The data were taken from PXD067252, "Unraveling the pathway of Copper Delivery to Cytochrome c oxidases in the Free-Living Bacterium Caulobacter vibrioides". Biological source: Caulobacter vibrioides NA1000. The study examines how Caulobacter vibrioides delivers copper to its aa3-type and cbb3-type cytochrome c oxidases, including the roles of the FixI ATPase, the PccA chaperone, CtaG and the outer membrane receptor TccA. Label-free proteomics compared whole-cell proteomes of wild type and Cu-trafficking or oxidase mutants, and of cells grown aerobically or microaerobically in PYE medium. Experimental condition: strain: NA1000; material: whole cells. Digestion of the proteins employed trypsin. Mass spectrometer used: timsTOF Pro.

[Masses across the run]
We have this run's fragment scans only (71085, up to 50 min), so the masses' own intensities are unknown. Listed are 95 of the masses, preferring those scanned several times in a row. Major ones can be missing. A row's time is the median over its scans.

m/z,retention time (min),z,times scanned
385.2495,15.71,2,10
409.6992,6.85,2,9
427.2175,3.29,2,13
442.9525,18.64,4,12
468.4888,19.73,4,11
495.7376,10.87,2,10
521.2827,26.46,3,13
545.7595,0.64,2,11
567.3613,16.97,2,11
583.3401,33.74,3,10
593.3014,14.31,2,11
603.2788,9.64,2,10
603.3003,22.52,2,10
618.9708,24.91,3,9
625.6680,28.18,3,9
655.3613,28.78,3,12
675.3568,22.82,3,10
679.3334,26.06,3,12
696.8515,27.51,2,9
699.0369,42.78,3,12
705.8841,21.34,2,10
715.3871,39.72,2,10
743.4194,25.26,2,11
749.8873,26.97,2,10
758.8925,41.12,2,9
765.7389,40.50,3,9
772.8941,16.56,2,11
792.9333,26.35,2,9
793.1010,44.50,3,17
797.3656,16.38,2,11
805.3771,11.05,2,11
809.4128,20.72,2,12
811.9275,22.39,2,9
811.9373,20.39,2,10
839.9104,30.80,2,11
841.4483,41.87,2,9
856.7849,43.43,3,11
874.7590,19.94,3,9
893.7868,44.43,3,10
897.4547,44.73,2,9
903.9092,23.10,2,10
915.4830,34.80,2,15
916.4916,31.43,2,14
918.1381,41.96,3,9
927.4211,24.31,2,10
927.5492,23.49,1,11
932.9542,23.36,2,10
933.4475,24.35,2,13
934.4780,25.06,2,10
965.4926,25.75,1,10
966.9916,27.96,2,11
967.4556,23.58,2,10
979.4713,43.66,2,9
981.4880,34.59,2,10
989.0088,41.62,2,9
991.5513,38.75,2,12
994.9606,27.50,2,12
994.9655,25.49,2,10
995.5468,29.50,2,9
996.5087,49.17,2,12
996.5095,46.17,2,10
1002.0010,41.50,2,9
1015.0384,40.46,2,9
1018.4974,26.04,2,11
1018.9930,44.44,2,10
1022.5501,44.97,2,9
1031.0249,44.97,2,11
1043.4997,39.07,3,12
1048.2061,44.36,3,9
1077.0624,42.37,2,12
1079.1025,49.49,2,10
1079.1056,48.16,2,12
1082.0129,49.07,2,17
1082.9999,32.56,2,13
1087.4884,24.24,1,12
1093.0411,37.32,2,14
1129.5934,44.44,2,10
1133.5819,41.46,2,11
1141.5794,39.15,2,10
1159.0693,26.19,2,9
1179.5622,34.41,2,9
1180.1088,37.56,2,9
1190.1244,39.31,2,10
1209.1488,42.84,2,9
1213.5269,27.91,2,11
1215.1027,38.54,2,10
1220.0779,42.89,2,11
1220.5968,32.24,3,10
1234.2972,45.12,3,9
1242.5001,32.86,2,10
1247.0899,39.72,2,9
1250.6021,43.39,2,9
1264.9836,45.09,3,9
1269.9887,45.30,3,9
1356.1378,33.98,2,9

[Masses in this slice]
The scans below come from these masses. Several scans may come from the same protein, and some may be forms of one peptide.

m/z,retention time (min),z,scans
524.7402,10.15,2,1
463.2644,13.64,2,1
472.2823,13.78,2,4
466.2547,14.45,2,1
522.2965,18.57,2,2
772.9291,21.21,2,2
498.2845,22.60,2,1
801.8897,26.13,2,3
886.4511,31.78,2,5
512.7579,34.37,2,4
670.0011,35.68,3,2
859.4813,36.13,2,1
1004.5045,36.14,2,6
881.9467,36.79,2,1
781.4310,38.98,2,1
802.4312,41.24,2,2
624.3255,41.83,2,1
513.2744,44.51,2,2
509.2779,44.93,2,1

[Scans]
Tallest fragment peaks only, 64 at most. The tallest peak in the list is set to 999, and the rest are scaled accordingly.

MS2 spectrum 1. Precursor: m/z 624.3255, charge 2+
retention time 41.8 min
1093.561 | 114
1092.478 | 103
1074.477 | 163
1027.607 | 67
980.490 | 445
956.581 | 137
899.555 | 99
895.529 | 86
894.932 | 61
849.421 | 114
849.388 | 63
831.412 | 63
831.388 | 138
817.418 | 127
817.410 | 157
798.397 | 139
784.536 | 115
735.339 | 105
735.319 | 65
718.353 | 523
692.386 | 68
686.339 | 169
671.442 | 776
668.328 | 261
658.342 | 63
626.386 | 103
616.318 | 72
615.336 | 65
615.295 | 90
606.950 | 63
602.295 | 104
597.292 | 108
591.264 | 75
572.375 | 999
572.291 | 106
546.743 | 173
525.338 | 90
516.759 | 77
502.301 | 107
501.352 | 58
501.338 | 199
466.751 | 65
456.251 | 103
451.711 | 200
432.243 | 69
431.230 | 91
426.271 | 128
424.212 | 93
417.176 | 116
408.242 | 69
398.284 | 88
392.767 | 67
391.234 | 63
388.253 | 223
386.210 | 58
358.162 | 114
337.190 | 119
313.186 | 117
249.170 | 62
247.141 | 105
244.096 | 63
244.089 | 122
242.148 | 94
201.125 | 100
Likeliest peptide: GPLYVFFYNK
How sure: 99%
Source protein: NADH-quinone oxidoreductase chain L (nuoL, A0A0H3C8S0)
Annotation:
1093.561 | 114 <y8+>
1092.478 | 103 <n/a>
1074.477 | 163 <n/a>
1027.607 | 67 <n/a>
980.490 | 445 <y7+>
956.581 | 137 <n/a>
899.555 | 99 <n/a>
895.529 | 86 <n/a>
894.932 | 61 <n/a>
849.421 | 114 <n/a>
849.388 | 63 <n/a>
831.412 | 63 <n/a>
831.388 | 138 <n/a>
817.418 | 127 <y6+>
817.410 | 157 <n/a>
798.397 | 139 <n/a>
784.536 | 115 <n/a>
735.339 | 105 <n/a>
735.319 | 65 <n/a>
718.353 | 523 <y5+>
692.386 | 68 <n/a>
686.339 | 169 <n/a>
671.442 | 776 <n/a>
668.328 | 261 <n/a>
658.342 | 63 <n/a>
626.386 | 103 <n/a>
616.318 | 72 <n/a>
615.336 | 65 <n/a>
615.295 | 90 <n/a>
606.950 | 63 <n/a>
602.295 | 104 <n/a>
597.292 | 108 <n/a>
591.264 | 75 <n/a>
572.375 | 999 <n/a>
572.291 | 106 <n/a>
546.743 | 173 <n/a>
525.338 | 90 <n/a>
516.759 | 77 <n/a>
502.301 | 107 <n/a>
501.352 | 58 <n/a>
501.338 | 199 <n/a>
466.751 | 65 <n/a>
456.251 | 103 <n/a>
451.711 | 200 <n/a>
432.243 | 69 <n/a>
431.230 | 91 <b4+>
426.271 | 128 <n/a>
424.212 | 93 <y3+>
417.176 | 116 <n/a>
408.242 | 69 <n/a>
398.284 | 88 <n/a>
392.767 | 67 <n/a>
391.234 | 63 <n/a>
388.253 | 223 <n/a>
386.210 | 58 <n/a>
358.162 | 114 <n/a>
337.190 | 119 <n/a>
313.186 | 117 <n/a>
249.170 | 62 <n/a>
247.141 | 105 <n/a>
244.096 | 63 <n/a>
244.089 | 122 <n/a>
242.148 | 94 <n/a>
201.125 | 100 <n/a>

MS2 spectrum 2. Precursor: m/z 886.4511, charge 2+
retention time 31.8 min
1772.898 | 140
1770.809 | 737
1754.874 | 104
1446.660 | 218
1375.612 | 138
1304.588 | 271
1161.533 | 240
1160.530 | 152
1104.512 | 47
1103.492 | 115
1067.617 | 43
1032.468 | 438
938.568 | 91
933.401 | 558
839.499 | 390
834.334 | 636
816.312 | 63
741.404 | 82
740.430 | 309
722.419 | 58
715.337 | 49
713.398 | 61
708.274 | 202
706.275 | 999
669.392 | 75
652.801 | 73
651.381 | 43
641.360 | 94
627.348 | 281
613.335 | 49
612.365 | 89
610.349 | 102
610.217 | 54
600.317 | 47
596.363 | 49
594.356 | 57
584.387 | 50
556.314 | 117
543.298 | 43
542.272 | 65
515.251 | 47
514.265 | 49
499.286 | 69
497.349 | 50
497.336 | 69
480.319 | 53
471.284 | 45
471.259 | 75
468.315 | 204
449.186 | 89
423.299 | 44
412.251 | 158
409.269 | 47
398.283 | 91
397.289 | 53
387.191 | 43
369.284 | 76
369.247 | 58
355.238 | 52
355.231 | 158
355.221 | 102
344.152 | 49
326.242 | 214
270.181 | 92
Likeliest peptide: VLIAAGSGAVVQPC[Carbamidomethyl]GGC[Carbamidomethyl]R
How sure: 99%
Source protein: Cytidine deaminase (CCNA_03107, A0A0H3CBF2)
Annotation:
1772.898 | 140 <n/a>
1770.809 | 737 <n/a>
1754.874 | 104 <n/a>
1446.660 | 218 <y15+>
1375.612 | 138 <y14+>
1304.588 | 271 <y13+>
1161.533 | 240 <n/a>
1160.530 | 152 <y11+>
1104.512 | 47 <n/a>
1103.492 | 115 <y10+>
1067.617 | 43 <n/a>
1032.468 | 438 <y9+>
938.568 | 91 <b11+>
933.401 | 558 <y8+>
839.499 | 390 <b10+>
834.334 | 636 <y7+>
816.312 | 63 <n/a>
741.404 | 82 <n/a>
740.430 | 309 <b9+>
722.419 | 58 <b9-H2O+>
715.337 | 49 <n/a>
713.398 | 61 <n/a>
708.274 | 202 <n/a>
706.275 | 999 <y6+>
669.392 | 75 <b8+>
652.801 | 73 <y13++>
651.381 | 43 <b8-H2O+>
641.360 | 94 <n/a>
627.348 | 281 <n/a>
613.335 | 49 <n/a>
612.365 | 89 <b7+>
610.349 | 102 <n/a>
610.217 | 54 <n/a>
600.317 | 47 <n/a>
596.363 | 49 <n/a>
594.356 | 57 <b7-H2O+>
584.387 | 50 <n/a>
556.314 | 117 <n/a>
543.298 | 43 <n/a>
542.272 | 65 <n/a>
515.251 | 47 <n/a>
514.265 | 49 <n/a>
499.286 | 69 <n/a>
497.349 | 50 <n/a>
497.336 | 69 <n/a>
480.319 | 53 <n/a>
471.284 | 45 <n/a>
471.259 | 75 <n/a>
468.315 | 204 <b5+>
449.186 | 89 <y4+>
423.299 | 44 <n/a>
412.251 | 158 <n/a>
409.269 | 47 <n/a>
398.283 | 91 <n/a>
397.289 | 53 <n/a>
387.191 | 43 <n/a>
369.284 | 76 <n/a>
369.247 | 58 <internal LIAA>
355.238 | 52 <n/a>
355.231 | 158 <n/a>
355.221 | 102 <n/a>
344.152 | 49 <n/a>
326.242 | 214 <b3+>
270.181 | 92 <internal AVV>

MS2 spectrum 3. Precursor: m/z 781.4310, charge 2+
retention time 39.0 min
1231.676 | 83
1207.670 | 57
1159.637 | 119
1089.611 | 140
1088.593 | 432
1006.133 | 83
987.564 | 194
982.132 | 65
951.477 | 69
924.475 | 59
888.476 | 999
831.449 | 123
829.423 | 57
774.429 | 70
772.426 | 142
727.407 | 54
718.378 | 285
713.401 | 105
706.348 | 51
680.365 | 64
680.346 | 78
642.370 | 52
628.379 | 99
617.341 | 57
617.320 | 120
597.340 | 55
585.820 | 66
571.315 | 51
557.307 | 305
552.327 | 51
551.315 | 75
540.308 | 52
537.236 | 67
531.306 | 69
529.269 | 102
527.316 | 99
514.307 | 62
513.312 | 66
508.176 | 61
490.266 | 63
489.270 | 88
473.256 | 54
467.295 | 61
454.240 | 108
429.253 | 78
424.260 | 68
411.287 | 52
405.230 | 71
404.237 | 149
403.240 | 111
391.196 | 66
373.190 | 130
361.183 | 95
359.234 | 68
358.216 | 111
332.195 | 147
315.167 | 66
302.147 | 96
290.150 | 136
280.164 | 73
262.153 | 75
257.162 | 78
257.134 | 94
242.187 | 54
Likeliest peptide: ALFAATVGLTQNDIK
How sure: 99%
Source protein: NADH-quinone oxidoreductase chain L (nuoL, A0A0H3C8S0)
Annotation:
1231.676 | 83 <n/a>
1207.670 | 57 <n/a>
1159.637 | 119 <y11+>
1089.611 | 140 <n/a>
1088.593 | 432 <y10+>
1006.133 | 83 <n/a>
987.564 | 194 <y9+>
982.132 | 65 <n/a>
951.477 | 69 <n/a>
924.475 | 59 <n/a>
888.476 | 999 <y8+>
831.449 | 123 <y7+>
829.423 | 57 <n/a>
774.429 | 70 <n/a>
772.426 | 142 <parent-H2O++>
727.407 | 54 <n/a>
718.378 | 285 <y6+>
713.401 | 105 <b8-H2O+>
706.348 | 51 <n/a>
680.365 | 64 <y13-H2O++>
680.346 | 78 <n/a>
642.370 | 52 <n/a>
628.379 | 99 <n/a>
617.341 | 57 <n/a>
617.320 | 120 <y5+>
597.340 | 55 <n/a>
585.820 | 66 <n/a>
571.315 | 51 <y11-H2O++>
557.307 | 305 <b6-H2O+>
552.327 | 51 <n/a>
551.315 | 75 <n/a>
540.308 | 52 <n/a>
537.236 | 67 <n/a>
531.306 | 69 <n/a>
529.269 | 102 <n/a>
527.316 | 99 <n/a>
514.307 | 62 <n/a>
513.312 | 66 <n/a>
508.176 | 61 <n/a>
490.266 | 63 <n/a>
489.270 | 88 <y4+>
473.256 | 54 <n/a>
467.295 | 61 <n/a>
454.240 | 108 <n/a>
429.253 | 78 <n/a>
424.260 | 68 <n/a>
411.287 | 52 <n/a>
405.230 | 71 <n/a>
404.237 | 149 <n/a>
403.240 | 111 <b4+>
391.196 | 66 <internal FAAT>
373.190 | 130 <n/a>
361.183 | 95 <n/a>
359.234 | 68 <n/a>
358.216 | 111 <n/a>
332.195 | 147 <b3+>
315.167 | 66 <n/a>
302.147 | 96 <n/a>
290.150 | 136 <internal FAA>
280.164 | 73 <n/a>
262.153 | 75 <n/a>
257.162 | 78 <n/a>
257.134 | 94 <n/a>
242.187 | 54 <y2-H2O+>

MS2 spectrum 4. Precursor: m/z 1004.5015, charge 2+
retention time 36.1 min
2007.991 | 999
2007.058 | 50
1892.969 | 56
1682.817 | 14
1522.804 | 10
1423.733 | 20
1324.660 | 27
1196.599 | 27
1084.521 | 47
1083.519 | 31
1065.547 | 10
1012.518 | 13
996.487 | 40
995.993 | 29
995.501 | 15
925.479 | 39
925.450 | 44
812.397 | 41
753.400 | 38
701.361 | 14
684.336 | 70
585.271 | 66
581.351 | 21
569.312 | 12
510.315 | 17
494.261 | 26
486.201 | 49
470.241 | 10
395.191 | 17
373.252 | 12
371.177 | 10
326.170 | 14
Likeliest peptide: DPLC[Carbamidomethyl]VVQLSAGDGDAHVVR
How sure: 99%
Source protein: Ribonuclease D (CCNA_03717, A0A0H3CFR3)
Annotation:
2007.991 | 999 <parent+>
2007.058 | 50 <n/a>
1892.969 | 56 <y18+>
1682.817 | 14 <y16+>
1522.804 | 10 <y15+>
1423.733 | 20 <y14+>
1324.660 | 27 <y13+>
1196.599 | 27 <y12+>
1084.521 | 47 <n/a>
1083.519 | 31 <y11+>
1065.547 | 10 <b10-H2O+>
1012.518 | 13 <b9+>
996.487 | 40 <y10+>
995.993 | 29 <parent-NH3++>
995.501 | 15 <parent-H2O++>
925.479 | 39 <b8+>
925.450 | 44 <y9+>
812.397 | 41 <b7+>
753.400 | 38 <y7+>
701.361 | 14 <n/a>
684.336 | 70 <b6+>
585.271 | 66 <b5+>
581.351 | 21 <y5+>
569.312 | 12 <internal PLC[Carbamidomethyl]VV>
510.315 | 17 <y4+>
494.261 | 26 <n/a>
486.201 | 49 <b4+>
470.241 | 10 <internal PLC[Carbamidomethyl]V>
395.191 | 17 <n/a>
373.252 | 12 <y3+>
371.177 | 10 <internal PLC[Carbamidomethyl]>
326.170 | 14 <b3+>

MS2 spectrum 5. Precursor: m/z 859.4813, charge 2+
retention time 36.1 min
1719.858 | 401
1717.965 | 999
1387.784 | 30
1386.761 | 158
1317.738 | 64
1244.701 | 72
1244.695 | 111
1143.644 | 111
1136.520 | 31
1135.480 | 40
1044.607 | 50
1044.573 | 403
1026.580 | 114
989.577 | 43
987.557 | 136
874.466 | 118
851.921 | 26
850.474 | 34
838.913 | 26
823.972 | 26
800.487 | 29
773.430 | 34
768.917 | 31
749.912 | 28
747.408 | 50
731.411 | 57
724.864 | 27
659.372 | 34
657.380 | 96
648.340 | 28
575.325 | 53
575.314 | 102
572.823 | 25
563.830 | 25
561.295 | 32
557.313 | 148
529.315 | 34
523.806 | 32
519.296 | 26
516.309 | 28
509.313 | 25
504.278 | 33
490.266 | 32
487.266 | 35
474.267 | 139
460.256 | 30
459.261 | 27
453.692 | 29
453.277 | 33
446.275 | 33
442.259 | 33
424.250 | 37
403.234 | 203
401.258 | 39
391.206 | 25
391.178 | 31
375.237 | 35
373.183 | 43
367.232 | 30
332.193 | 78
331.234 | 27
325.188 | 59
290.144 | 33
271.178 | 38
Against scan 3, the neutral mass is about 156.10 Da heavier. Recurring here: that scan's b3+ and b4+. Shifted by that mass: that scan's y5+ to 773.430 (y6+ here), y6+ to 874.466 (y7+ here), y7+ to 987.557 (y8+ here), y8+ to 1044.573 (y9+ here), y9+ to 1143.644 (y10+ here).
Likeliest peptide: ALFAATVGLTQNDIKR
How sure: 99%
Source protein: NADH-quinone oxidoreductase chain L (nuoL, A0A0H3C8S0)
Annotation:
1719.858 | 401 <n/a>
1717.965 | 999 <n/a>
1387.784 | 30 <n/a>
1386.761 | 158 <y13+>
1317.738 | 64 <n/a>
1244.701 | 72 <n/a>
1244.695 | 111 <y11+>
1143.644 | 111 <y10+>
1136.520 | 31 <n/a>
1135.480 | 40 <n/a>
1044.607 | 50 <n/a>
1044.573 | 403 <y9+>
1026.580 | 114 <y9-H2O+>
989.577 | 43 <n/a>
987.557 | 136 <y8+>
874.466 | 118 <y7+>
851.921 | 26 <n/a>
850.474 | 34 <parent-H2O++>
838.913 | 26 <n/a>
823.972 | 26 <y15++>
800.487 | 29 <n/a>
773.430 | 34 <y6+>
768.917 | 31 <n/a>
749.912 | 28 <n/a>
747.408 | 50 <n/a>
731.411 | 57 <b8+>
724.864 | 27 <n/a>
659.372 | 34 <n/a>
657.380 | 96 <n/a>
648.340 | 28 <n/a>
575.325 | 53 <n/a>
575.314 | 102 <b6+>
572.823 | 25 <n/a>
563.830 | 25 <n/a>
561.295 | 32 <n/a>
557.313 | 148 <b6-H2O+>
529.315 | 34 <n/a>
523.806 | 32 <n/a>
519.296 | 26 <n/a>
516.309 | 28 <n/a>
509.313 | 25 <n/a>
504.278 | 33 <n/a>
490.266 | 32 <n/a>
487.266 | 35 <n/a>
474.267 | 139 <b5+>
460.256 | 30 <n/a>
459.261 | 27 <n/a>
453.692 | 29 <n/a>
453.277 | 33 <n/a>
446.275 | 33 <a5+>
442.259 | 33 <n/a>
424.250 | 37 <n/a>
403.234 | 203 <b4+>
401.258 | 39 <n/a>
391.206 | 25 <n/a>
391.178 | 31 <n/a>
375.237 | 35 <a4+>
373.183 | 43 <n/a>
367.232 | 30 <n/a>
332.193 | 78 <b3+>
331.234 | 27 <n/a>
325.188 | 59 <n/a>
290.144 | 33 <n/a>
271.178 | 38 <n/a>

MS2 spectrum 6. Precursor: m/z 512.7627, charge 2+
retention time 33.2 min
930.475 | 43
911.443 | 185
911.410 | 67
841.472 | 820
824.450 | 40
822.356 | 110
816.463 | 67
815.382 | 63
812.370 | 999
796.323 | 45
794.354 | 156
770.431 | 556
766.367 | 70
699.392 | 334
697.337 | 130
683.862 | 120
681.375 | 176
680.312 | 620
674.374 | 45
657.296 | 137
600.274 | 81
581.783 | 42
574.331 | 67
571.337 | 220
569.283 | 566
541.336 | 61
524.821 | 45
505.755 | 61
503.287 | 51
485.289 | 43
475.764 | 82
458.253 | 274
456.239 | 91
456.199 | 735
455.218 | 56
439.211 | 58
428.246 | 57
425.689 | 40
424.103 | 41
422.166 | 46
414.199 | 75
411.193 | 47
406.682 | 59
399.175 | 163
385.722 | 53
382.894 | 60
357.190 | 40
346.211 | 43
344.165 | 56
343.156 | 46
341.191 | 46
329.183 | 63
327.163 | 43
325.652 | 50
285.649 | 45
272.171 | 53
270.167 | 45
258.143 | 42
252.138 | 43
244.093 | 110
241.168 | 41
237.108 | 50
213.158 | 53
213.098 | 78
Likeliest peptide: LVDQIGWGH
How sure: 99%
Source protein: Phosphatidate cytidylyltransferase (CCNA_01995, A0A0H3C7X9)
Annotation:
930.475 | 43 <n/a>
911.443 | 185 <y8+>
911.410 | 67 <n/a>
841.472 | 820 <n/a>
824.450 | 40 <n/a>
822.356 | 110 <n/a>
816.463 | 67 <n/a>
815.382 | 63 <n/a>
812.370 | 999 <y7+>
796.323 | 45 <n/a>
794.354 | 156 <y7-H2O+>
770.431 | 556 <n/a>
766.367 | 70 <n/a>
699.392 | 334 <n/a>
697.337 | 130 <y6+>
683.862 | 120 <n/a>
681.375 | 176 <n/a>
680.312 | 620 <y6-NH3+>
674.374 | 45 <n/a>
657.296 | 137 <n/a>
600.274 | 81 <n/a>
581.783 | 42 <n/a>
574.331 | 67 <n/a>
571.337 | 220 <n/a>
569.283 | 566 <y5+>
541.336 | 61 <n/a>
524.821 | 45 <n/a>
505.755 | 61 <n/a>
503.287 | 51 <n/a>
485.289 | 43 <n/a>
475.764 | 82 <n/a>
458.253 | 274 <n/a>
456.239 | 91 <b4+>
456.199 | 735 <y4+>
455.218 | 56 <n/a>
439.211 | 58 <b4-NH3+>
428.246 | 57 <a4+>
425.689 | 40 <n/a>
424.103 | 41 <n/a>
422.166 | 46 <n/a>
414.199 | 75 <internal DQIG>
411.193 | 47 <n/a>
406.682 | 59 <y7++>
399.175 | 163 <y3+>
385.722 | 53 <n/a>
382.894 | 60 <n/a>
357.190 | 40 <internal IGW>
346.211 | 43 <n/a>
344.165 | 56 <n/a>
343.156 | 46 <n/a>
341.191 | 46 <n/a>
329.183 | 63 <n/a>
327.163 | 43 <n/a>
325.652 | 50 <n/a>
285.649 | 45 <n/a>
272.171 | 53 <n/a>
270.167 | 45 <n/a>
258.143 | 42 <n/a>
252.138 | 43 <n/a>
244.093 | 110 <internal DQ>
241.168 | 41 <n/a>
237.108 | 50 <n/a>
213.158 | 53 <b2+>
213.098 | 78 <y2+>

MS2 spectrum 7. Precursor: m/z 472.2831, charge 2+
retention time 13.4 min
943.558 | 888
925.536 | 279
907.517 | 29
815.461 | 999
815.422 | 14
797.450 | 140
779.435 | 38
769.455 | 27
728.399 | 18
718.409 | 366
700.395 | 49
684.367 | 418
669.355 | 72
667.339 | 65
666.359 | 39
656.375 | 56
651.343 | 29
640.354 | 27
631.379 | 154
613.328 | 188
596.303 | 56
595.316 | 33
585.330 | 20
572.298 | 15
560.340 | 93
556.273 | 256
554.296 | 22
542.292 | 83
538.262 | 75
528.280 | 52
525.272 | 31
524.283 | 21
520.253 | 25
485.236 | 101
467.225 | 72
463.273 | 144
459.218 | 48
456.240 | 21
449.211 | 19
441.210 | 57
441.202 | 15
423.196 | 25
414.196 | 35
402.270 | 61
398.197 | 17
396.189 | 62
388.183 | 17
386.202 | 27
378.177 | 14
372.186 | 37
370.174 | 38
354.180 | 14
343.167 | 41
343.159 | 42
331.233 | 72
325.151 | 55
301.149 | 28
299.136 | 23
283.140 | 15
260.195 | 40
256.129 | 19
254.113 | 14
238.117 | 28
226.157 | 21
Likeliest peptide: KPSASAAAIK
How sure: 99%
Source protein: NADH-quinone oxidoreductase chain L (nuoL, A0A0H3C8S0)
Annotation:
943.558 | 888 <parent+>
925.536 | 279 <n/a>
907.517 | 29 <n/a>
815.461 | 999 <y9+>
815.422 | 14 <n/a>
797.450 | 140 <b9+>
779.435 | 38 <b9-H2O+>
769.455 | 27 <a9+>
728.399 | 18 <n/a>
718.409 | 366 <y8+>
700.395 | 49 <y8-H2O+>
684.367 | 418 <b8+>
669.355 | 72 <n/a>
667.339 | 65 <b8-NH3+>
666.359 | 39 <b8-H2O+>
656.375 | 56 <a8+>
651.343 | 29 <n/a>
640.354 | 27 <n/a>
631.379 | 154 <y7+>
613.328 | 188 <b7+>
596.303 | 56 <b7-NH3+>
595.316 | 33 <b7-H2O+>
585.330 | 20 <a7+>
572.298 | 15 <n/a>
560.340 | 93 <y6+>
556.273 | 256 <n/a>
554.296 | 22 <n/a>
542.292 | 83 <b6+>
538.262 | 75 <n/a>
528.280 | 52 <n/a>
525.272 | 31 <n/a>
524.283 | 21 <b6-H2O+>
520.253 | 25 <n/a>
485.236 | 101 <internal PSASAA>
467.225 | 72 <n/a>
463.273 | 144 <parent-H2O++>
459.218 | 48 <n/a>
456.240 | 21 <n/a>
449.211 | 19 <n/a>
441.210 | 57 <n/a>
441.202 | 15 <n/a>
423.196 | 25 <n/a>
414.196 | 35 <internal PSASA>
402.270 | 61 <y4+>
398.197 | 17 <n/a>
396.189 | 62 <n/a>
388.183 | 17 <n/a>
386.202 | 27 <n/a>
378.177 | 14 <n/a>
372.186 | 37 <n/a>
370.174 | 38 <n/a>
354.180 | 14 <n/a>
343.167 | 41 <n/a>
343.159 | 42 <internal PSAS>
331.233 | 72 <y3+>
325.151 | 55 <n/a>
301.149 | 28 <internal ASAA>
299.136 | 23 <n/a>
283.140 | 15 <n/a>
260.195 | 40 <y2+>
256.129 | 19 <internal PSA>
254.113 | 14 <n/a>
238.117 | 28 <internal PSA-H2O>
226.157 | 21 <b2+>

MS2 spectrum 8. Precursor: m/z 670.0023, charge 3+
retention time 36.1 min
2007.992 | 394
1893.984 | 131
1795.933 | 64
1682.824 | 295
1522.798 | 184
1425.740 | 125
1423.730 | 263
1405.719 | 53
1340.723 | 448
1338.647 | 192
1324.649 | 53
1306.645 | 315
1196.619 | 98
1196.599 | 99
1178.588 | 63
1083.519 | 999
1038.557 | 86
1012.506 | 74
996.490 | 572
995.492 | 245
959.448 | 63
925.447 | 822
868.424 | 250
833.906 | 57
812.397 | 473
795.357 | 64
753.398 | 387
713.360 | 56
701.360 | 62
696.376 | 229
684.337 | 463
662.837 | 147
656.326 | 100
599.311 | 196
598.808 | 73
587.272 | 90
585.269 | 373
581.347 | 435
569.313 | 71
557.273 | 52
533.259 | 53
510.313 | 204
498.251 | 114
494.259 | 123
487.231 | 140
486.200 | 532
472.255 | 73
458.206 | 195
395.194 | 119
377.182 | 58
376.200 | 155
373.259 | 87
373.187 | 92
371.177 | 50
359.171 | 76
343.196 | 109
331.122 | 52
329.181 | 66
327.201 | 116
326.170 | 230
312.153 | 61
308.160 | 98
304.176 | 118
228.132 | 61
Same neutral mass as scan 4, at another charge and at about the same time. Recurring here: that scan's y9+, y10+, y11+, y12+, y13+, y14+, y15+ and y16+.
Likeliest peptide: DPLC[Carbamidomethyl]VVQLSAGDGDAHVVR
How sure: 98%
Source protein: Ribonuclease D (CCNA_03717, A0A0H3CFR3)
Annotation:
2007.992 | 394 <parent+>
1893.984 | 131 <n/a>
1795.933 | 64 <n/a>
1682.824 | 295 <y16+>
1522.798 | 184 <y15+>
1425.740 | 125 <n/a>
1423.730 | 263 <y14+>
1405.719 | 53 <y14-H2O+>
1340.723 | 448 <n/a>
1338.647 | 192 <n/a>
1324.649 | 53 <y13+>
1306.645 | 315 <y13-H2O+>
1196.619 | 98 <n/a>
1196.599 | 99 <y12+>
1178.588 | 63 <y12-H2O+>
1083.519 | 999 <y11+>
1038.557 | 86 <n/a>
1012.506 | 74 <b9+>
996.490 | 572 <y10+>
995.492 | 245 <b9-NH3+>
959.448 | 63 <n/a>
925.447 | 822 <y9+>
868.424 | 250 <y8+>
833.906 | 57 <n/a>
812.397 | 473 <b7+>
795.357 | 64 <n/a>
753.398 | 387 <y7+>
713.360 | 56 <n/a>
701.360 | 62 <n/a>
696.376 | 229 <y6+>
684.337 | 463 <b6+>
662.837 | 147 <y13++>
656.326 | 100 <n/a>
599.311 | 196 <y17+++>
598.808 | 73 <y12++>
587.272 | 90 <n/a>
585.269 | 373 <b5+>
581.347 | 435 <y5+>
569.313 | 71 <internal PLC[Carbamidomethyl]VV>
557.273 | 52 <a5+>
533.259 | 53 <y11-H2O++>
510.313 | 204 <y4+>
498.251 | 114 <n/a>
494.259 | 123 <n/a>
487.231 | 140 <internal C[Carbamidomethyl]VVQ>
486.200 | 532 <b4+>
472.255 | 73 <internal LC[Carbamidomethyl]VV>
458.206 | 195 <a4+>
395.194 | 119 <n/a>
377.182 | 58 <n/a>
376.200 | 155 <n/a>
373.259 | 87 <y3+>
373.187 | 92 <internal LC[Carbamidomethyl]V>
371.177 | 50 <n/a>
359.171 | 76 <internal C[Carbamidomethyl]VV>
343.196 | 109 <n/a>
331.122 | 52 <internal SAGD>
329.181 | 66 <internal QLS>
327.201 | 116 <internal VVQ>
326.170 | 230 <b3+>
312.153 | 61 <n/a>
308.160 | 98 <b3-H2O+>
304.176 | 118 <n/a>
228.132 | 61 <internal VQ>

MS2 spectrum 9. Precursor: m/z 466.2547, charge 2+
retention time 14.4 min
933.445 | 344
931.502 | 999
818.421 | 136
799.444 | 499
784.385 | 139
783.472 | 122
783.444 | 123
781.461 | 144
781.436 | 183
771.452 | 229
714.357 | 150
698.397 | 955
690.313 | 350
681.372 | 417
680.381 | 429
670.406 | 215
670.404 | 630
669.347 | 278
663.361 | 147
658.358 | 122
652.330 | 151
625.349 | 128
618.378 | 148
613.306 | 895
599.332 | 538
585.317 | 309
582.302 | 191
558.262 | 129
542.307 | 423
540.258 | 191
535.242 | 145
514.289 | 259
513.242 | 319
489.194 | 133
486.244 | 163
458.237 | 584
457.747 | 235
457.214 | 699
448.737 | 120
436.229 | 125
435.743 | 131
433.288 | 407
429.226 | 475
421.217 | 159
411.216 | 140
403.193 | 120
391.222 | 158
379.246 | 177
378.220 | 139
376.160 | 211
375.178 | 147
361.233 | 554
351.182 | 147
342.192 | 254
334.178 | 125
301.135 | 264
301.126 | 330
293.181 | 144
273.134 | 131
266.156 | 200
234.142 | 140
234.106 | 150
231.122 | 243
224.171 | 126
Likeliest peptide: LKHYGVTN
How sure: 99%
Source protein: Uracil phosphoribosyltransferase (upp, B8GYP3)
Annotation:
933.445 | 344 <n/a>
931.502 | 999 <parent+>
818.421 | 136 <y7+>
799.444 | 499 <b7+>
784.385 | 139 <n/a>
783.472 | 122 <n/a>
783.444 | 123 <n/a>
781.461 | 144 <n/a>
781.436 | 183 <b7-H2O+>
771.452 | 229 <a7+>
714.357 | 150 <n/a>
698.397 | 955 <b6+>
690.313 | 350 <y6+>
681.372 | 417 <b6-NH3+>
680.381 | 429 <b6-H2O+>
670.406 | 215 <n/a>
670.404 | 630 <a6+>
669.347 | 278 <n/a>
663.361 | 147 <n/a>
658.358 | 122 <n/a>
652.330 | 151 <n/a>
625.349 | 128 <n/a>
618.378 | 148 <n/a>
613.306 | 895 <n/a>
599.332 | 538 <b5+>
585.317 | 309 <n/a>
582.302 | 191 <b5-NH3+>
558.262 | 129 <n/a>
542.307 | 423 <b4+>
540.258 | 191 <n/a>
535.242 | 145 <y5-H2O+>
514.289 | 259 <n/a>
513.242 | 319 <n/a>
489.194 | 133 <n/a>
486.244 | 163 <internal KHYG>
458.237 | 584 <n/a>
457.747 | 235 <parent-NH3++>
457.214 | 699 <n/a>
448.737 | 120 <n/a>
436.229 | 125 <n/a>
435.743 | 131 <n/a>
433.288 | 407 <n/a>
429.226 | 475 <internal KHY>
421.217 | 159 <n/a>
411.216 | 140 <n/a>
403.193 | 120 <n/a>
391.222 | 158 <b7-H2O++>
379.246 | 177 <b3+>
378.220 | 139 <n/a>
376.160 | 211 <n/a>
375.178 | 147 <n/a>
361.233 | 554 <b3-H2O+>
351.182 | 147 <n/a>
342.192 | 254 <n/a>
334.178 | 125 <n/a>
301.135 | 264 <n/a>
301.126 | 330 <n/a>
293.181 | 144 <n/a>
273.134 | 131 <n/a>
266.156 | 200 <n/a>
234.142 | 140 <n/a>
234.106 | 150 <y2+>
231.122 | 243 <n/a>
224.171 | 126 <n/a>

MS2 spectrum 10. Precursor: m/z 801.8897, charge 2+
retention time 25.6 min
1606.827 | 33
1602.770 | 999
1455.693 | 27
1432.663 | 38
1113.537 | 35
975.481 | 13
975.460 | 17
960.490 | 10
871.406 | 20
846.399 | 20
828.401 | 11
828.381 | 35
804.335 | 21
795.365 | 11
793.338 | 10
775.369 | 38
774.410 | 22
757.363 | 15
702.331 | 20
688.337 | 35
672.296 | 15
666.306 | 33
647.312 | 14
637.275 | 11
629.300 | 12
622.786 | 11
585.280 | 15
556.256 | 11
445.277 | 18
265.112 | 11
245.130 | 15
Likeliest peptide: GLTYGHQASPETWR
How sure: 90%
Source protein: LysR-family transcriptional regulator (CCNA_01541, A0A0H3C8B0)
Annotation:
1606.827 | 33 <n/a>
1602.770 | 999 <n/a>
1455.693 | 27 <n/a>
1432.663 | 38 <y12+>
1113.537 | 35 <n/a>
975.481 | 13 <n/a>
975.460 | 17 <n/a>
960.490 | 10 <n/a>
871.406 | 20 <n/a>
846.399 | 20 <y7+>
828.401 | 11 <b8+>
828.381 | 35 <n/a>
804.335 | 21 <n/a>
795.365 | 11 <n/a>
793.338 | 10 <n/a>
775.369 | 38 <y6+>
774.410 | 22 <n/a>
757.363 | 15 <b7+>
702.331 | 20 <n/a>
688.337 | 35 <y5+>
672.296 | 15 <n/a>
666.306 | 33 <y11++>
647.312 | 14 <n/a>
637.275 | 11 <n/a>
629.300 | 12 <b6+>
622.786 | 11 <n/a>
585.280 | 15 <n/a>
556.256 | 11 <y9++>
445.277 | 18 <n/a>
265.112 | 11 <n/a>
245.130 | 15 <n/a>

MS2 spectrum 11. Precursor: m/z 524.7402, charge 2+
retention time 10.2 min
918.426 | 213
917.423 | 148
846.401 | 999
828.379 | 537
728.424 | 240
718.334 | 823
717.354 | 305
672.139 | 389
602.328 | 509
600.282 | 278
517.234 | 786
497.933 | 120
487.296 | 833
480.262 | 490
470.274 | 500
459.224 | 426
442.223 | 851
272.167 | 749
Likeliest peptide: MAEDDSKPR
How sure: 99%
Source protein: NADH-quinone oxidoreductase chain L (nuoL, A0A0H3C8S0)
Annotation:
918.426 | 213 <n/a>
917.423 | 148 <y8+>
846.401 | 999 <y7+>
828.379 | 537 <y7-H2O+>
728.424 | 240 <n/a>
718.334 | 823 <n/a>
717.354 | 305 <y6+>
672.139 | 389 <n/a>
602.328 | 509 <y5+>
600.282 | 278 <n/a>
517.234 | 786 <n/a>
497.933 | 120 <n/a>
487.296 | 833 <y4+>
480.262 | 490 <n/a>
470.274 | 500 <y4-NH3+>
459.224 | 426 <y8++>
442.223 | 851 <n/a>
272.167 | 749 <y2+>

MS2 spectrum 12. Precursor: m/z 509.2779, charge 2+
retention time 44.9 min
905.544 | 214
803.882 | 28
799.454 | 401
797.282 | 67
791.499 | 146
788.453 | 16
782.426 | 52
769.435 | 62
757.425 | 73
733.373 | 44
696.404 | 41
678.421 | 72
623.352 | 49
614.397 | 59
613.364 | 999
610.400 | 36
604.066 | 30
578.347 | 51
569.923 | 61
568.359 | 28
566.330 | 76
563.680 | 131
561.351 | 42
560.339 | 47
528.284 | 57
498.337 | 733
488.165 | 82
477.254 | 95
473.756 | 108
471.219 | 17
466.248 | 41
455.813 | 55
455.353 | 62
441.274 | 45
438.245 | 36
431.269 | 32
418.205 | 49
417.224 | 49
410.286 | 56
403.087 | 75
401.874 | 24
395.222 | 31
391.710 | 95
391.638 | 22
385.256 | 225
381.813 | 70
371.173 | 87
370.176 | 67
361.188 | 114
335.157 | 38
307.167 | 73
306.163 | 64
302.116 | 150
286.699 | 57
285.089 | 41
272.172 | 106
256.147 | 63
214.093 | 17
Likeliest peptide: AFWDLLPR
How sure: 99%
Source protein: Cytidine deaminase (CCNA_03107, A0A0H3CBF2)
Annotation:
905.544 | 214 <n/a>
803.882 | 28 <n/a>
799.454 | 401 <y6+>
797.282 | 67 <n/a>
791.499 | 146 <n/a>
788.453 | 16 <n/a>
782.426 | 52 <y6-NH3+>
769.435 | 62 <n/a>
757.425 | 73 <n/a>
733.373 | 44 <n/a>
696.404 | 41 <n/a>
678.421 | 72 <n/a>
623.352 | 49 <n/a>
614.397 | 59 <n/a>
613.364 | 999 <y5+>
610.400 | 36 <n/a>
604.066 | 30 <n/a>
578.347 | 51 <n/a>
569.923 | 61 <n/a>
568.359 | 28 <n/a>
566.330 | 76 <n/a>
563.680 | 131 <n/a>
561.351 | 42 <n/a>
560.339 | 47 <n/a>
528.284 | 57 <internal WDLL>
498.337 | 733 <y4+>
488.165 | 82 <n/a>
477.254 | 95 <n/a>
473.756 | 108 <y7++>
471.219 | 17 <n/a>
466.248 | 41 <n/a>
455.813 | 55 <n/a>
455.353 | 62 <n/a>
441.274 | 45 <n/a>
438.245 | 36 <n/a>
431.269 | 32 <n/a>
418.205 | 49 <n/a>
417.224 | 49 <n/a>
410.286 | 56 <n/a>
403.087 | 75 <n/a>
401.874 | 24 <n/a>
395.222 | 31 <n/a>
391.710 | 95 <y6-NH3++>
391.638 | 22 <n/a>
385.256 | 225 <y3+>
381.813 | 70 <n/a>
371.173 | 87 <n/a>
370.176 | 67 <n/a>
361.188 | 114 <n/a>
335.157 | 38 <n/a>
307.167 | 73 <n/a>
306.163 | 64 <n/a>
302.116 | 150 <n/a>
286.699 | 57 <n/a>
285.089 | 41 <n/a>
272.172 | 106 <y2+>
256.147 | 63 <n/a>
214.093 | 17 <n/a>

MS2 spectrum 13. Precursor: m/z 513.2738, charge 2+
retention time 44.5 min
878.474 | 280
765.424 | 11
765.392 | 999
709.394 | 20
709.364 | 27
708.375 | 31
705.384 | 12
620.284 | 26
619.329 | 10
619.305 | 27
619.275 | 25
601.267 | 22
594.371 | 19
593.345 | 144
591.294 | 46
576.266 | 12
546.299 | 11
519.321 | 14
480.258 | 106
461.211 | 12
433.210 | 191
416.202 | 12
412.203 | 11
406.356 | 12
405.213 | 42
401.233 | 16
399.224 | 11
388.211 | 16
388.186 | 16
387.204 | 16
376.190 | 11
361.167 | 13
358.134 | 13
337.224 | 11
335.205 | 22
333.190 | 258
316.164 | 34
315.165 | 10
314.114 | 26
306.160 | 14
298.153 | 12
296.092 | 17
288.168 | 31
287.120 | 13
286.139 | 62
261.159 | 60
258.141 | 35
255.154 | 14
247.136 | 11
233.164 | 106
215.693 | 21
Likeliest peptide: FLGDLFWK
How sure: 99%
Source protein: NADH-quinone oxidoreductase chain L (nuoL, A0A0H3C8S0)
Annotation:
878.474 | 280 <y7+>
765.424 | 11 <n/a>
765.392 | 999 <y6+>
709.394 | 20 <n/a>
709.364 | 27 <n/a>
708.375 | 31 <y5+>
705.384 | 12 <n/a>
620.284 | 26 <n/a>
619.329 | 10 <n/a>
619.305 | 27 <n/a>
619.275 | 25 <n/a>
601.267 | 22 <n/a>
594.371 | 19 <n/a>
593.345 | 144 <y4+>
591.294 | 46 <n/a>
576.266 | 12 <n/a>
546.299 | 11 <b5+>
519.321 | 14 <n/a>
480.258 | 106 <y3+>
461.211 | 12 <n/a>
433.210 | 191 <b4+>
416.202 | 12 <n/a>
412.203 | 11 <n/a>
406.356 | 12 <n/a>
405.213 | 42 <a4+>
401.233 | 16 <n/a>
399.224 | 11 <internal LGDL>
388.211 | 16 <n/a>
388.186 | 16 <n/a>
387.204 | 16 <n/a>
376.190 | 11 <n/a>
361.167 | 13 <n/a>
358.134 | 13 <n/a>
337.224 | 11 <n/a>
335.205 | 22 <n/a>
333.190 | 258 <y2+>
316.164 | 34 <y2-NH3+>
315.165 | 10 <n/a>
314.114 | 26 <n/a>
306.160 | 14 <n/a>
298.153 | 12 <n/a>
296.092 | 17 <n/a>
288.168 | 31 <n/a>
287.120 | 13 <n/a>
286.139 | 62 <internal LGD>
261.159 | 60 <b2+>
258.141 | 35 <n/a>
255.154 | 14 <n/a>
247.136 | 11 <n/a>
233.164 | 106 <a2+>
215.693 | 21 <n/a>

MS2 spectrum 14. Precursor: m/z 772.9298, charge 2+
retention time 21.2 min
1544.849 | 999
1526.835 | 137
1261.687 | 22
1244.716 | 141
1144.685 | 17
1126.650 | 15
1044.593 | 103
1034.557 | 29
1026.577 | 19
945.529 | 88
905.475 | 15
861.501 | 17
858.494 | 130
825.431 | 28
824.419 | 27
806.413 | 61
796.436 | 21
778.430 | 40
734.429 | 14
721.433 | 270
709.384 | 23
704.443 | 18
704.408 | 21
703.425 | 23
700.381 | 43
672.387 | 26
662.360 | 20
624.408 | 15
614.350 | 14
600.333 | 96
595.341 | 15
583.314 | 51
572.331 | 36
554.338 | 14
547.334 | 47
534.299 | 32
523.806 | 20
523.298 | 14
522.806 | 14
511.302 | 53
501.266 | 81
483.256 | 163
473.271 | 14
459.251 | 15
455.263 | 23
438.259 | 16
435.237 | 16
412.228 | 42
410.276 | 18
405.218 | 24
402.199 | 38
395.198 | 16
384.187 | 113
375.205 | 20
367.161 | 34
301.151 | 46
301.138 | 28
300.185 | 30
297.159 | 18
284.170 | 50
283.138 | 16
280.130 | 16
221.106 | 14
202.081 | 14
Likeliest peptide: SNVTVVSHPLVQHK
How sure: 99%
Source protein: Uracil phosphoribosyltransferase (upp, B8GYP3)
Annotation:
1544.849 | 999 <parent+>
1526.835 | 137 <n/a>
1261.687 | 22 <b12+>
1244.716 | 141 <y11+>
1144.685 | 17 <n/a>
1126.650 | 15 <y10-NH3+>
1044.593 | 103 <y9+>
1034.557 | 29 <b10+>
1026.577 | 19 <y9-H2O+>
945.529 | 88 <y8+>
905.475 | 15 <n/a>
861.501 | 17 <n/a>
858.494 | 130 <y7+>
825.431 | 28 <n/a>
824.419 | 27 <b8+>
806.413 | 61 <b8-H2O+>
796.436 | 21 <n/a>
778.430 | 40 <n/a>
734.429 | 14 <n/a>
721.433 | 270 <y6+>
709.384 | 23 <n/a>
704.443 | 18 <n/a>
704.408 | 21 <y6-NH3+>
703.425 | 23 <n/a>
700.381 | 43 <n/a>
672.387 | 26 <y12++>
662.360 | 20 <n/a>
624.408 | 15 <n/a>
614.350 | 14 <y11-NH3++>
600.333 | 96 <b6+>
595.341 | 15 <n/a>
583.314 | 51 <b6-NH3+>
572.331 | 36 <y10++>
554.338 | 14 <n/a>
547.334 | 47 <n/a>
534.299 | 32 <n/a>
523.806 | 20 <n/a>
523.298 | 14 <n/a>
522.806 | 14 <y9++>
511.302 | 53 <y4+>
501.266 | 81 <b5+>
483.256 | 163 <b5-H2O+>
473.271 | 14 <y8++>
459.251 | 15 <n/a>
455.263 | 23 <n/a>
438.259 | 16 <n/a>
435.237 | 16 <internal SHPL>
412.228 | 42 <y3+>
410.276 | 18 <n/a>
405.218 | 24 <n/a>
402.199 | 38 <b4+>
395.198 | 16 <y3-NH3+>
384.187 | 113 <b4-H2O+>
375.205 | 20 <n/a>
367.161 | 34 <n/a>
301.151 | 46 <b3+>
301.138 | 28 <n/a>
300.185 | 30 <n/a>
297.159 | 18 <n/a>
284.170 | 50 <y2+>
283.138 | 16 <b3-H2O+>
280.130 | 16 <n/a>
221.106 | 14 <n/a>
202.081 | 14 <b2+>

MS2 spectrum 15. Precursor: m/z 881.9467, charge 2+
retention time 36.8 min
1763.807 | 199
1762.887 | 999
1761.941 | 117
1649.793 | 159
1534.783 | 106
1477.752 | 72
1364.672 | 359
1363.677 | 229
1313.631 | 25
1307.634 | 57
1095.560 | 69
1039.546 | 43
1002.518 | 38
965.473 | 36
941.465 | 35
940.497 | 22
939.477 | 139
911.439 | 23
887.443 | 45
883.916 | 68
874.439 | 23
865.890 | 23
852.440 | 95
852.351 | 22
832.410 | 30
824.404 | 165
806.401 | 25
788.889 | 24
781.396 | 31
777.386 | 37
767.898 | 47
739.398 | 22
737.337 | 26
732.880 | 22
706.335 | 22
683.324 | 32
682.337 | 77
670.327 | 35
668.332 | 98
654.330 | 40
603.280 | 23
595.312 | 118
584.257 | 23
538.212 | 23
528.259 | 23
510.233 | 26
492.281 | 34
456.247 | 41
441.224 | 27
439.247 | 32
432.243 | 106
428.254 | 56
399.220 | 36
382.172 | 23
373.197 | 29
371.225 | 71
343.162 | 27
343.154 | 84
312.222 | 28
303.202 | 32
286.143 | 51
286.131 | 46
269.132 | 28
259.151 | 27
Likeliest peptide: IDGLGPDGVSAVSYEVGK
How sure: 99%
Source protein: NADH-quinone oxidoreductase chain L (nuoL, A0A0H3C8S0)
Annotation:
1763.807 | 199 <n/a>
1762.887 | 999 <parent+>
1761.941 | 117 <n/a>
1649.793 | 159 <y17+>
1534.783 | 106 <y16+>
1477.752 | 72 <y15+>
1364.672 | 359 <y14+>
1363.677 | 229 <n/a>
1313.631 | 25 <b14-H2O+>
1307.634 | 57 <y13+>
1095.560 | 69 <y11+>
1039.546 | 43 <n/a>
1002.518 | 38 <n/a>
965.473 | 36 <n/a>
941.465 | 35 <n/a>
940.497 | 22 <n/a>
939.477 | 139 <y9+>
911.439 | 23 <b10+>
887.443 | 45 <n/a>
883.916 | 68 <n/a>
874.439 | 23 <n/a>
865.890 | 23 <n/a>
852.440 | 95 <y8+>
852.351 | 22 <n/a>
832.410 | 30 <n/a>
824.404 | 165 <b9+>
806.401 | 25 <b9-H2O+>
788.889 | 24 <n/a>
781.396 | 31 <y7+>
777.386 | 37 <n/a>
767.898 | 47 <y16++>
739.398 | 22 <n/a>
737.337 | 26 <n/a>
732.880 | 22 <n/a>
706.335 | 22 <n/a>
683.324 | 32 <n/a>
682.337 | 77 <y6+>
670.327 | 35 <n/a>
668.332 | 98 <b7+>
654.330 | 40 <y13++>
603.280 | 23 <n/a>
595.312 | 118 <y5+>
584.257 | 23 <n/a>
538.212 | 23 <n/a>
528.259 | 23 <n/a>
510.233 | 26 <n/a>
492.281 | 34 <n/a>
456.247 | 41 <b5+>
441.224 | 27 <n/a>
439.247 | 32 <n/a>
432.243 | 106 <y4+>
428.254 | 56 <n/a>
399.220 | 36 <b4+>
382.172 | 23 <n/a>
373.197 | 29 <n/a>
371.225 | 71 <a4+>
343.162 | 27 <internal DGLG>
343.154 | 84 <n/a>
312.222 | 28 <n/a>
303.202 | 32 <y3+>
286.143 | 51 <b3+>
286.131 | 46 <n/a>
269.132 | 28 <n/a>
259.151 | 27 <n/a>

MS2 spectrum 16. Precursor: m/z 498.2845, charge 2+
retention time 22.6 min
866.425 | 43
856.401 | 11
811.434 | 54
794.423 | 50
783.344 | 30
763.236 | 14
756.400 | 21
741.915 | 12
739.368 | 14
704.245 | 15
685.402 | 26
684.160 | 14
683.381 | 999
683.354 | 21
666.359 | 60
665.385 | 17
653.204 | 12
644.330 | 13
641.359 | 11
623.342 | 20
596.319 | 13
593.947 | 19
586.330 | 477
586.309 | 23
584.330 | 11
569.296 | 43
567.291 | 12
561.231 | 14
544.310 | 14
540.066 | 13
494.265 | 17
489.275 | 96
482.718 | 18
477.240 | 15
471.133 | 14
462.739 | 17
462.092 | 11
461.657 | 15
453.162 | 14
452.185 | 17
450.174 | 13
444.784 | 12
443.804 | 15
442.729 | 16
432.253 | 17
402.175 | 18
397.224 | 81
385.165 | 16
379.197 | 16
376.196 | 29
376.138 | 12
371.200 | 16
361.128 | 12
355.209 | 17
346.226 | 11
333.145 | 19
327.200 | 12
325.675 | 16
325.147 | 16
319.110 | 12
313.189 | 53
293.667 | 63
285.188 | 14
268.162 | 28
Likeliest peptide: LAQPPGSLGR
How sure: 99%
Source protein: Uncharacterized protein (CCNA_02774, A0A0H3C9Y6)
Annotation:
866.425 | 43 <n/a>
856.401 | 11 <n/a>
811.434 | 54 <y8+>
794.423 | 50 <n/a>
783.344 | 30 <n/a>
763.236 | 14 <n/a>
756.400 | 21 <n/a>
741.915 | 12 <n/a>
739.368 | 14 <n/a>
704.245 | 15 <n/a>
685.402 | 26 <n/a>
684.160 | 14 <n/a>
683.381 | 999 <y7+>
683.354 | 21 <n/a>
666.359 | 60 <y7-NH3+>
665.385 | 17 <n/a>
653.204 | 12 <n/a>
644.330 | 13 <n/a>
641.359 | 11 <n/a>
623.342 | 20 <n/a>
596.319 | 13 <n/a>
593.947 | 19 <n/a>
586.330 | 477 <y6+>
586.309 | 23 <n/a>
584.330 | 11 <n/a>
569.296 | 43 <y6-NH3+>
567.291 | 12 <n/a>
561.231 | 14 <n/a>
544.310 | 14 <n/a>
540.066 | 13 <n/a>
494.265 | 17 <n/a>
489.275 | 96 <y5+>
482.718 | 18 <n/a>
477.240 | 15 <n/a>
471.133 | 14 <n/a>
462.739 | 17 <n/a>
462.092 | 11 <n/a>
461.657 | 15 <n/a>
453.162 | 14 <n/a>
452.185 | 17 <n/a>
450.174 | 13 <n/a>
444.784 | 12 <n/a>
443.804 | 15 <n/a>
442.729 | 16 <n/a>
432.253 | 17 <y4+>
402.175 | 18 <n/a>
397.224 | 81 <y8-H2O++>
385.165 | 16 <n/a>
379.197 | 16 <n/a>
376.196 | 29 <n/a>
376.138 | 12 <n/a>
371.200 | 16 <n/a>
361.128 | 12 <n/a>
355.209 | 17 <n/a>
346.226 | 11 <n/a>
333.145 | 19 <n/a>
327.200 | 12 <n/a>
325.675 | 16 <n/a>
325.147 | 16 <n/a>
319.110 | 12 <n/a>
313.189 | 53 <b3+>
293.667 | 63 <y6++>
285.188 | 14 <a3+>
268.162 | 28 <n/a>

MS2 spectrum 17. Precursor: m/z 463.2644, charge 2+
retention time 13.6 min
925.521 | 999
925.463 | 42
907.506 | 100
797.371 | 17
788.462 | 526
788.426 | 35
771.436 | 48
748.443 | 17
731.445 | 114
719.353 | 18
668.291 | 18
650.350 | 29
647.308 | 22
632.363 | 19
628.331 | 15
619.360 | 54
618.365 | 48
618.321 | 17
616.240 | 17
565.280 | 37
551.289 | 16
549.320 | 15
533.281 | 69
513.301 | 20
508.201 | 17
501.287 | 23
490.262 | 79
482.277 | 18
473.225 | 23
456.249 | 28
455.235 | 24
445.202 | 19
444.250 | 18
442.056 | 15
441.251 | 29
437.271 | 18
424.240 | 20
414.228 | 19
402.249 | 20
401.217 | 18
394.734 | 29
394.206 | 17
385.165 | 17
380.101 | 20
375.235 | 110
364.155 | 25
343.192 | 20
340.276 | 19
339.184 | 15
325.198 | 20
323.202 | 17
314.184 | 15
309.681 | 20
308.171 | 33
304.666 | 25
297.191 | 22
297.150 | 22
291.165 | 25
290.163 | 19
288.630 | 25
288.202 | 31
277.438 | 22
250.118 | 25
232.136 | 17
Likeliest peptide: HGLKDVTR
How sure: 99%
Source protein: Ribonuclease D (CCNA_03717, A0A0H3CFR3)
Annotation:
925.521 | 999 <parent+>
925.463 | 42 <n/a>
907.506 | 100 <n/a>
797.371 | 17 <n/a>
788.462 | 526 <y7+>
788.426 | 35 <n/a>
771.436 | 48 <y7-NH3+>
748.443 | 17 <n/a>
731.445 | 114 <y6+>
719.353 | 18 <n/a>
668.291 | 18 <n/a>
650.350 | 29 <n/a>
647.308 | 22 <n/a>
632.363 | 19 <n/a>
628.331 | 15 <n/a>
619.360 | 54 <n/a>
618.365 | 48 <n/a>
618.321 | 17 <n/a>
616.240 | 17 <n/a>
565.280 | 37 <n/a>
551.289 | 16 <b5+>
549.320 | 15 <n/a>
533.281 | 69 <b5-H2O+>
513.301 | 20 <n/a>
508.201 | 17 <n/a>
501.287 | 23 <n/a>
490.262 | 79 <y4+>
482.277 | 18 <n/a>
473.225 | 23 <n/a>
456.249 | 28 <n/a>
455.235 | 24 <n/a>
445.202 | 19 <n/a>
444.250 | 18 <n/a>
442.056 | 15 <n/a>
441.251 | 29 <n/a>
437.271 | 18 <n/a>
424.240 | 20 <n/a>
414.228 | 19 <n/a>
402.249 | 20 <n/a>
401.217 | 18 <n/a>
394.734 | 29 <y7++>
394.206 | 17 <n/a>
385.165 | 17 <n/a>
380.101 | 20 <n/a>
375.235 | 110 <y3+>
364.155 | 25 <n/a>
343.192 | 20 <n/a>
340.276 | 19 <n/a>
339.184 | 15 <n/a>
325.198 | 20 <n/a>
323.202 | 17 <n/a>
314.184 | 15 <n/a>
309.681 | 20 <y5++>
308.171 | 33 <b3+>
304.666 | 25 <n/a>
297.191 | 22 <n/a>
297.150 | 22 <n/a>
291.165 | 25 <n/a>
290.163 | 19 <b3-H2O+>
288.630 | 25 <n/a>
288.202 | 31 <n/a>
277.438 | 22 <n/a>
250.118 | 25 <n/a>
232.136 | 17 <n/a>

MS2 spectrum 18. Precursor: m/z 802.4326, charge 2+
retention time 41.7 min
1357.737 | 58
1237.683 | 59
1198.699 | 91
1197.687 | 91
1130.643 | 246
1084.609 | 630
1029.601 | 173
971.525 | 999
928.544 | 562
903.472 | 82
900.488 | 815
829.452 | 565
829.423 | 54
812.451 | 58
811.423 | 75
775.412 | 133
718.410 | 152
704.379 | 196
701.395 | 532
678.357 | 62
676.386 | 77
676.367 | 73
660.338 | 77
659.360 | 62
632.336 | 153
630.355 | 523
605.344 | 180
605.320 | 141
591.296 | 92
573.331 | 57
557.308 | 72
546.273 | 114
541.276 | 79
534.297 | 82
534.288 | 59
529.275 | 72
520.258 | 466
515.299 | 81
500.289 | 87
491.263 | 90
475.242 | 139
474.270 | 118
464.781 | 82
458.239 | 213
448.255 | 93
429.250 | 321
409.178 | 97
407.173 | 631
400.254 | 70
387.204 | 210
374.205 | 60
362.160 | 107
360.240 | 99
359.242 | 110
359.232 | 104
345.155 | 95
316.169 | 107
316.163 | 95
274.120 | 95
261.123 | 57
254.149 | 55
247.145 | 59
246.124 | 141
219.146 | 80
Likeliest peptide: FVC[Carbamidomethyl]LLAAQAGVDALR
How sure: 99%
Source protein: Uracil phosphoribosyltransferase (upp, B8GYP3)
Annotation:
1357.737 | 58 <y13+>
1237.683 | 59 <n/a>
1198.699 | 91 <y12+ M+1>
1197.687 | 91 <y12+>
1130.643 | 246 <n/a>
1084.609 | 630 <y11+>
1029.601 | 173 <n/a>
971.525 | 999 <y10+>
928.544 | 562 <n/a>
903.472 | 82 <b8+>
900.488 | 815 <y9+>
829.452 | 565 <y8+>
829.423 | 54 <n/a>
812.451 | 58 <n/a>
811.423 | 75 <n/a>
775.412 | 133 <b7+>
718.410 | 152 <n/a>
704.379 | 196 <b6+>
701.395 | 532 <y7+>
678.357 | 62 <n/a>
676.386 | 77 <a6+>
676.367 | 73 <n/a>
660.338 | 77 <n/a>
659.360 | 62 <n/a>
632.336 | 153 <n/a>
630.355 | 523 <y6+>
605.344 | 180 <n/a>
605.320 | 141 <n/a>
591.296 | 92 <n/a>
573.331 | 57 <y5+>
557.308 | 72 <n/a>
546.273 | 114 <n/a>
541.276 | 79 <n/a>
534.297 | 82 <y11-NH3++>
534.288 | 59 <n/a>
529.275 | 72 <n/a>
520.258 | 466 <b4+>
515.299 | 81 <n/a>
500.289 | 87 <n/a>
491.263 | 90 <n/a>
475.242 | 139 <n/a>
474.270 | 118 <y4+>
464.781 | 82 <n/a>
458.239 | 213 <internal C[Carbamidomethyl]LLA>
448.255 | 93 <n/a>
429.250 | 321 <n/a>
409.178 | 97 <n/a>
407.173 | 631 <b3+>
400.254 | 70 <n/a>
387.204 | 210 <internal C[Carbamidomethyl]LL>
374.205 | 60 <n/a>
362.160 | 107 <n/a>
360.240 | 99 <n/a>
359.242 | 110 <y3+>
359.232 | 104 <n/a>
345.155 | 95 <n/a>
316.169 | 107 <n/a>
316.163 | 95 <n/a>
274.120 | 95 <internal C[Carbamidomethyl]L>
261.123 | 57 <n/a>
254.149 | 55 <n/a>
247.145 | 59 <b2+>
246.124 | 141 <internal C[Carbamidomethyl]L-CO>
219.146 | 80 <a2+>

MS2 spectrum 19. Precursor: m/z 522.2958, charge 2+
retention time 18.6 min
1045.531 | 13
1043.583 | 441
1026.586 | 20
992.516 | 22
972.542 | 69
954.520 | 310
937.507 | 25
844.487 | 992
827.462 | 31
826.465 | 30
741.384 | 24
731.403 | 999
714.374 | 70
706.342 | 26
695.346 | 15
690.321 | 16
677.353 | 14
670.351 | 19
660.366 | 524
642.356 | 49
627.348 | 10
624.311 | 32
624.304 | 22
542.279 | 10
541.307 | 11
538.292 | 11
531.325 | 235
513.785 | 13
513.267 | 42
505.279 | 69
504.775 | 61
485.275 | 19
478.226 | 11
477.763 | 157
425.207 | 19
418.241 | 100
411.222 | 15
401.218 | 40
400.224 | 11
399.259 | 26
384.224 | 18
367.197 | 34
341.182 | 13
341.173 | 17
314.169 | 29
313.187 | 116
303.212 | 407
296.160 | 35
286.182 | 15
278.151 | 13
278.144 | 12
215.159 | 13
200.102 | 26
Likeliest peptide: AQLAEIDKR
How sure: 99%
Source protein: Integral membrane protein (CCNA_00516, A0A0H3C5M9)
Annotation:
1045.531 | 13 <n/a>
1043.583 | 441 <parent+>
1026.586 | 20 <n/a>
992.516 | 22 <n/a>
972.542 | 69 <y8+>
954.520 | 310 <n/a>
937.507 | 25 <n/a>
844.487 | 992 <y7+>
827.462 | 31 <y7-NH3+>
826.465 | 30 <n/a>
741.384 | 24 <b7+>
731.403 | 999 <y6+>
714.374 | 70 <y6-NH3+>
706.342 | 26 <n/a>
695.346 | 15 <n/a>
690.321 | 16 <n/a>
677.353 | 14 <n/a>
670.351 | 19 <n/a>
660.366 | 524 <y5+>
642.356 | 49 <y5-H2O+>
627.348 | 10 <n/a>
624.311 | 32 <n/a>
624.304 | 22 <n/a>
542.279 | 10 <n/a>
541.307 | 11 <n/a>
538.292 | 11 <n/a>
531.325 | 235 <y4+>
513.785 | 13 <parent-NH3++>
513.267 | 42 <b5+>
505.279 | 69 <n/a>
504.775 | 61 <n/a>
485.275 | 19 <a5+>
478.226 | 11 <n/a>
477.763 | 157 <n/a>
425.207 | 19 <n/a>
418.241 | 100 <y3+>
411.222 | 15 <n/a>
401.218 | 40 <y3-NH3+>
400.224 | 11 <n/a>
399.259 | 26 <n/a>
384.224 | 18 <b4+>
367.197 | 34 <b4-NH3+>
341.182 | 13 <n/a>
341.173 | 17 <n/a>
314.169 | 29 <internal LAE>
313.187 | 116 <b3+>
303.212 | 407 <y2+>
296.160 | 35 <b3-NH3+>
286.182 | 15 <n/a>
278.151 | 13 <n/a>
278.144 | 12 <n/a>
215.159 | 13 <n/a>
200.102 | 26 <b2+>

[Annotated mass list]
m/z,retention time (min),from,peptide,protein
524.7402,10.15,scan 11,MAEDDSKPR,nuoL
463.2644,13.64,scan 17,HGLKDVTR,Ribonuclease D (A0A0H3CFR3)
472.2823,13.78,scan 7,KPSASAAAIK,nuoL
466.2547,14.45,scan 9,LKHYGVTN,upp
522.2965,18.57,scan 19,AQLAEIDKR,Integral membrane protein (A0A0H3C5M9)
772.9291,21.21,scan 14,SNVTVVSHPLVQHK,upp
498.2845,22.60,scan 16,LAQPPGSLGR,Uncharacterized protein (A0A0H3C9Y6)
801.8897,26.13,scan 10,GLTYGHQASPETWR,LysR-family transcriptional regulator (A0A0H3C8B0)
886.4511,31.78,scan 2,VLIAAGSGAVVQPC[Carbamidomethyl]GGC[Carbamidomethyl]R,Cytidine deaminase (A0A0H3CBF2)
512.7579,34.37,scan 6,LVDQIGWGH,Phosphatidate cytidylyltransferase (A0A0H3C7X9)
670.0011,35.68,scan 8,DPLC[Carbamidomethyl]VVQLSAGDGDAHVVR,Ribonuclease D (A0A0H3CFR3)
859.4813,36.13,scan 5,ALFAATVGLTQNDIKR,nuoL
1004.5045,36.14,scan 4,DPLC[Carbamidomethyl]VVQLSAGDGDAHVVR,Ribonuclease D (A0A0H3CFR3)
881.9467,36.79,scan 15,IDGLGPDGVSAVSYEVGK,nuoL
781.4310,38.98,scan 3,ALFAATVGLTQNDIK,nuoL
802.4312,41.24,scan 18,FVC[Carbamidomethyl]LLAAQAGVDALR,upp
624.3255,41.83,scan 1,GPLYVFFYNK,nuoL
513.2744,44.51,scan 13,FLGDLFWK,nuoL
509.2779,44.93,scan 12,AFWDLLPR,Cytidine deaminase (A0A0H3CBF2)

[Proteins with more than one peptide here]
- Scans 1, 3, 5, 7, 11, 13 and 15: 7 peptides of NADH-quinone oxidoreductase chain L (nuoL, A0A0H3C8S0). These scans cover residues 108-116, 161-170, 299-314, 596-605, 622-629 and 636-653 of its 686 residues.
- Scans 2 and 12: 2 peptides of Cytidine deaminase (CCNA_03107, A0A0H3CBF2). These scans cover residues 82-99 and 125-132 of its 140 residues.
- Scans 4, 8 and 17: 2 peptides of Ribonuclease D (CCNA_03717, A0A0H3CFR3). These scans cover residues 35-53 and 115-122 of its 205 residues.
- Scans 9, 14 and 18: 3 peptides of Uracil phosphoribosyltransferase (upp, B8GYP3). These scans cover residues 2-15, 147-154 and 157-171 of its 209 residues.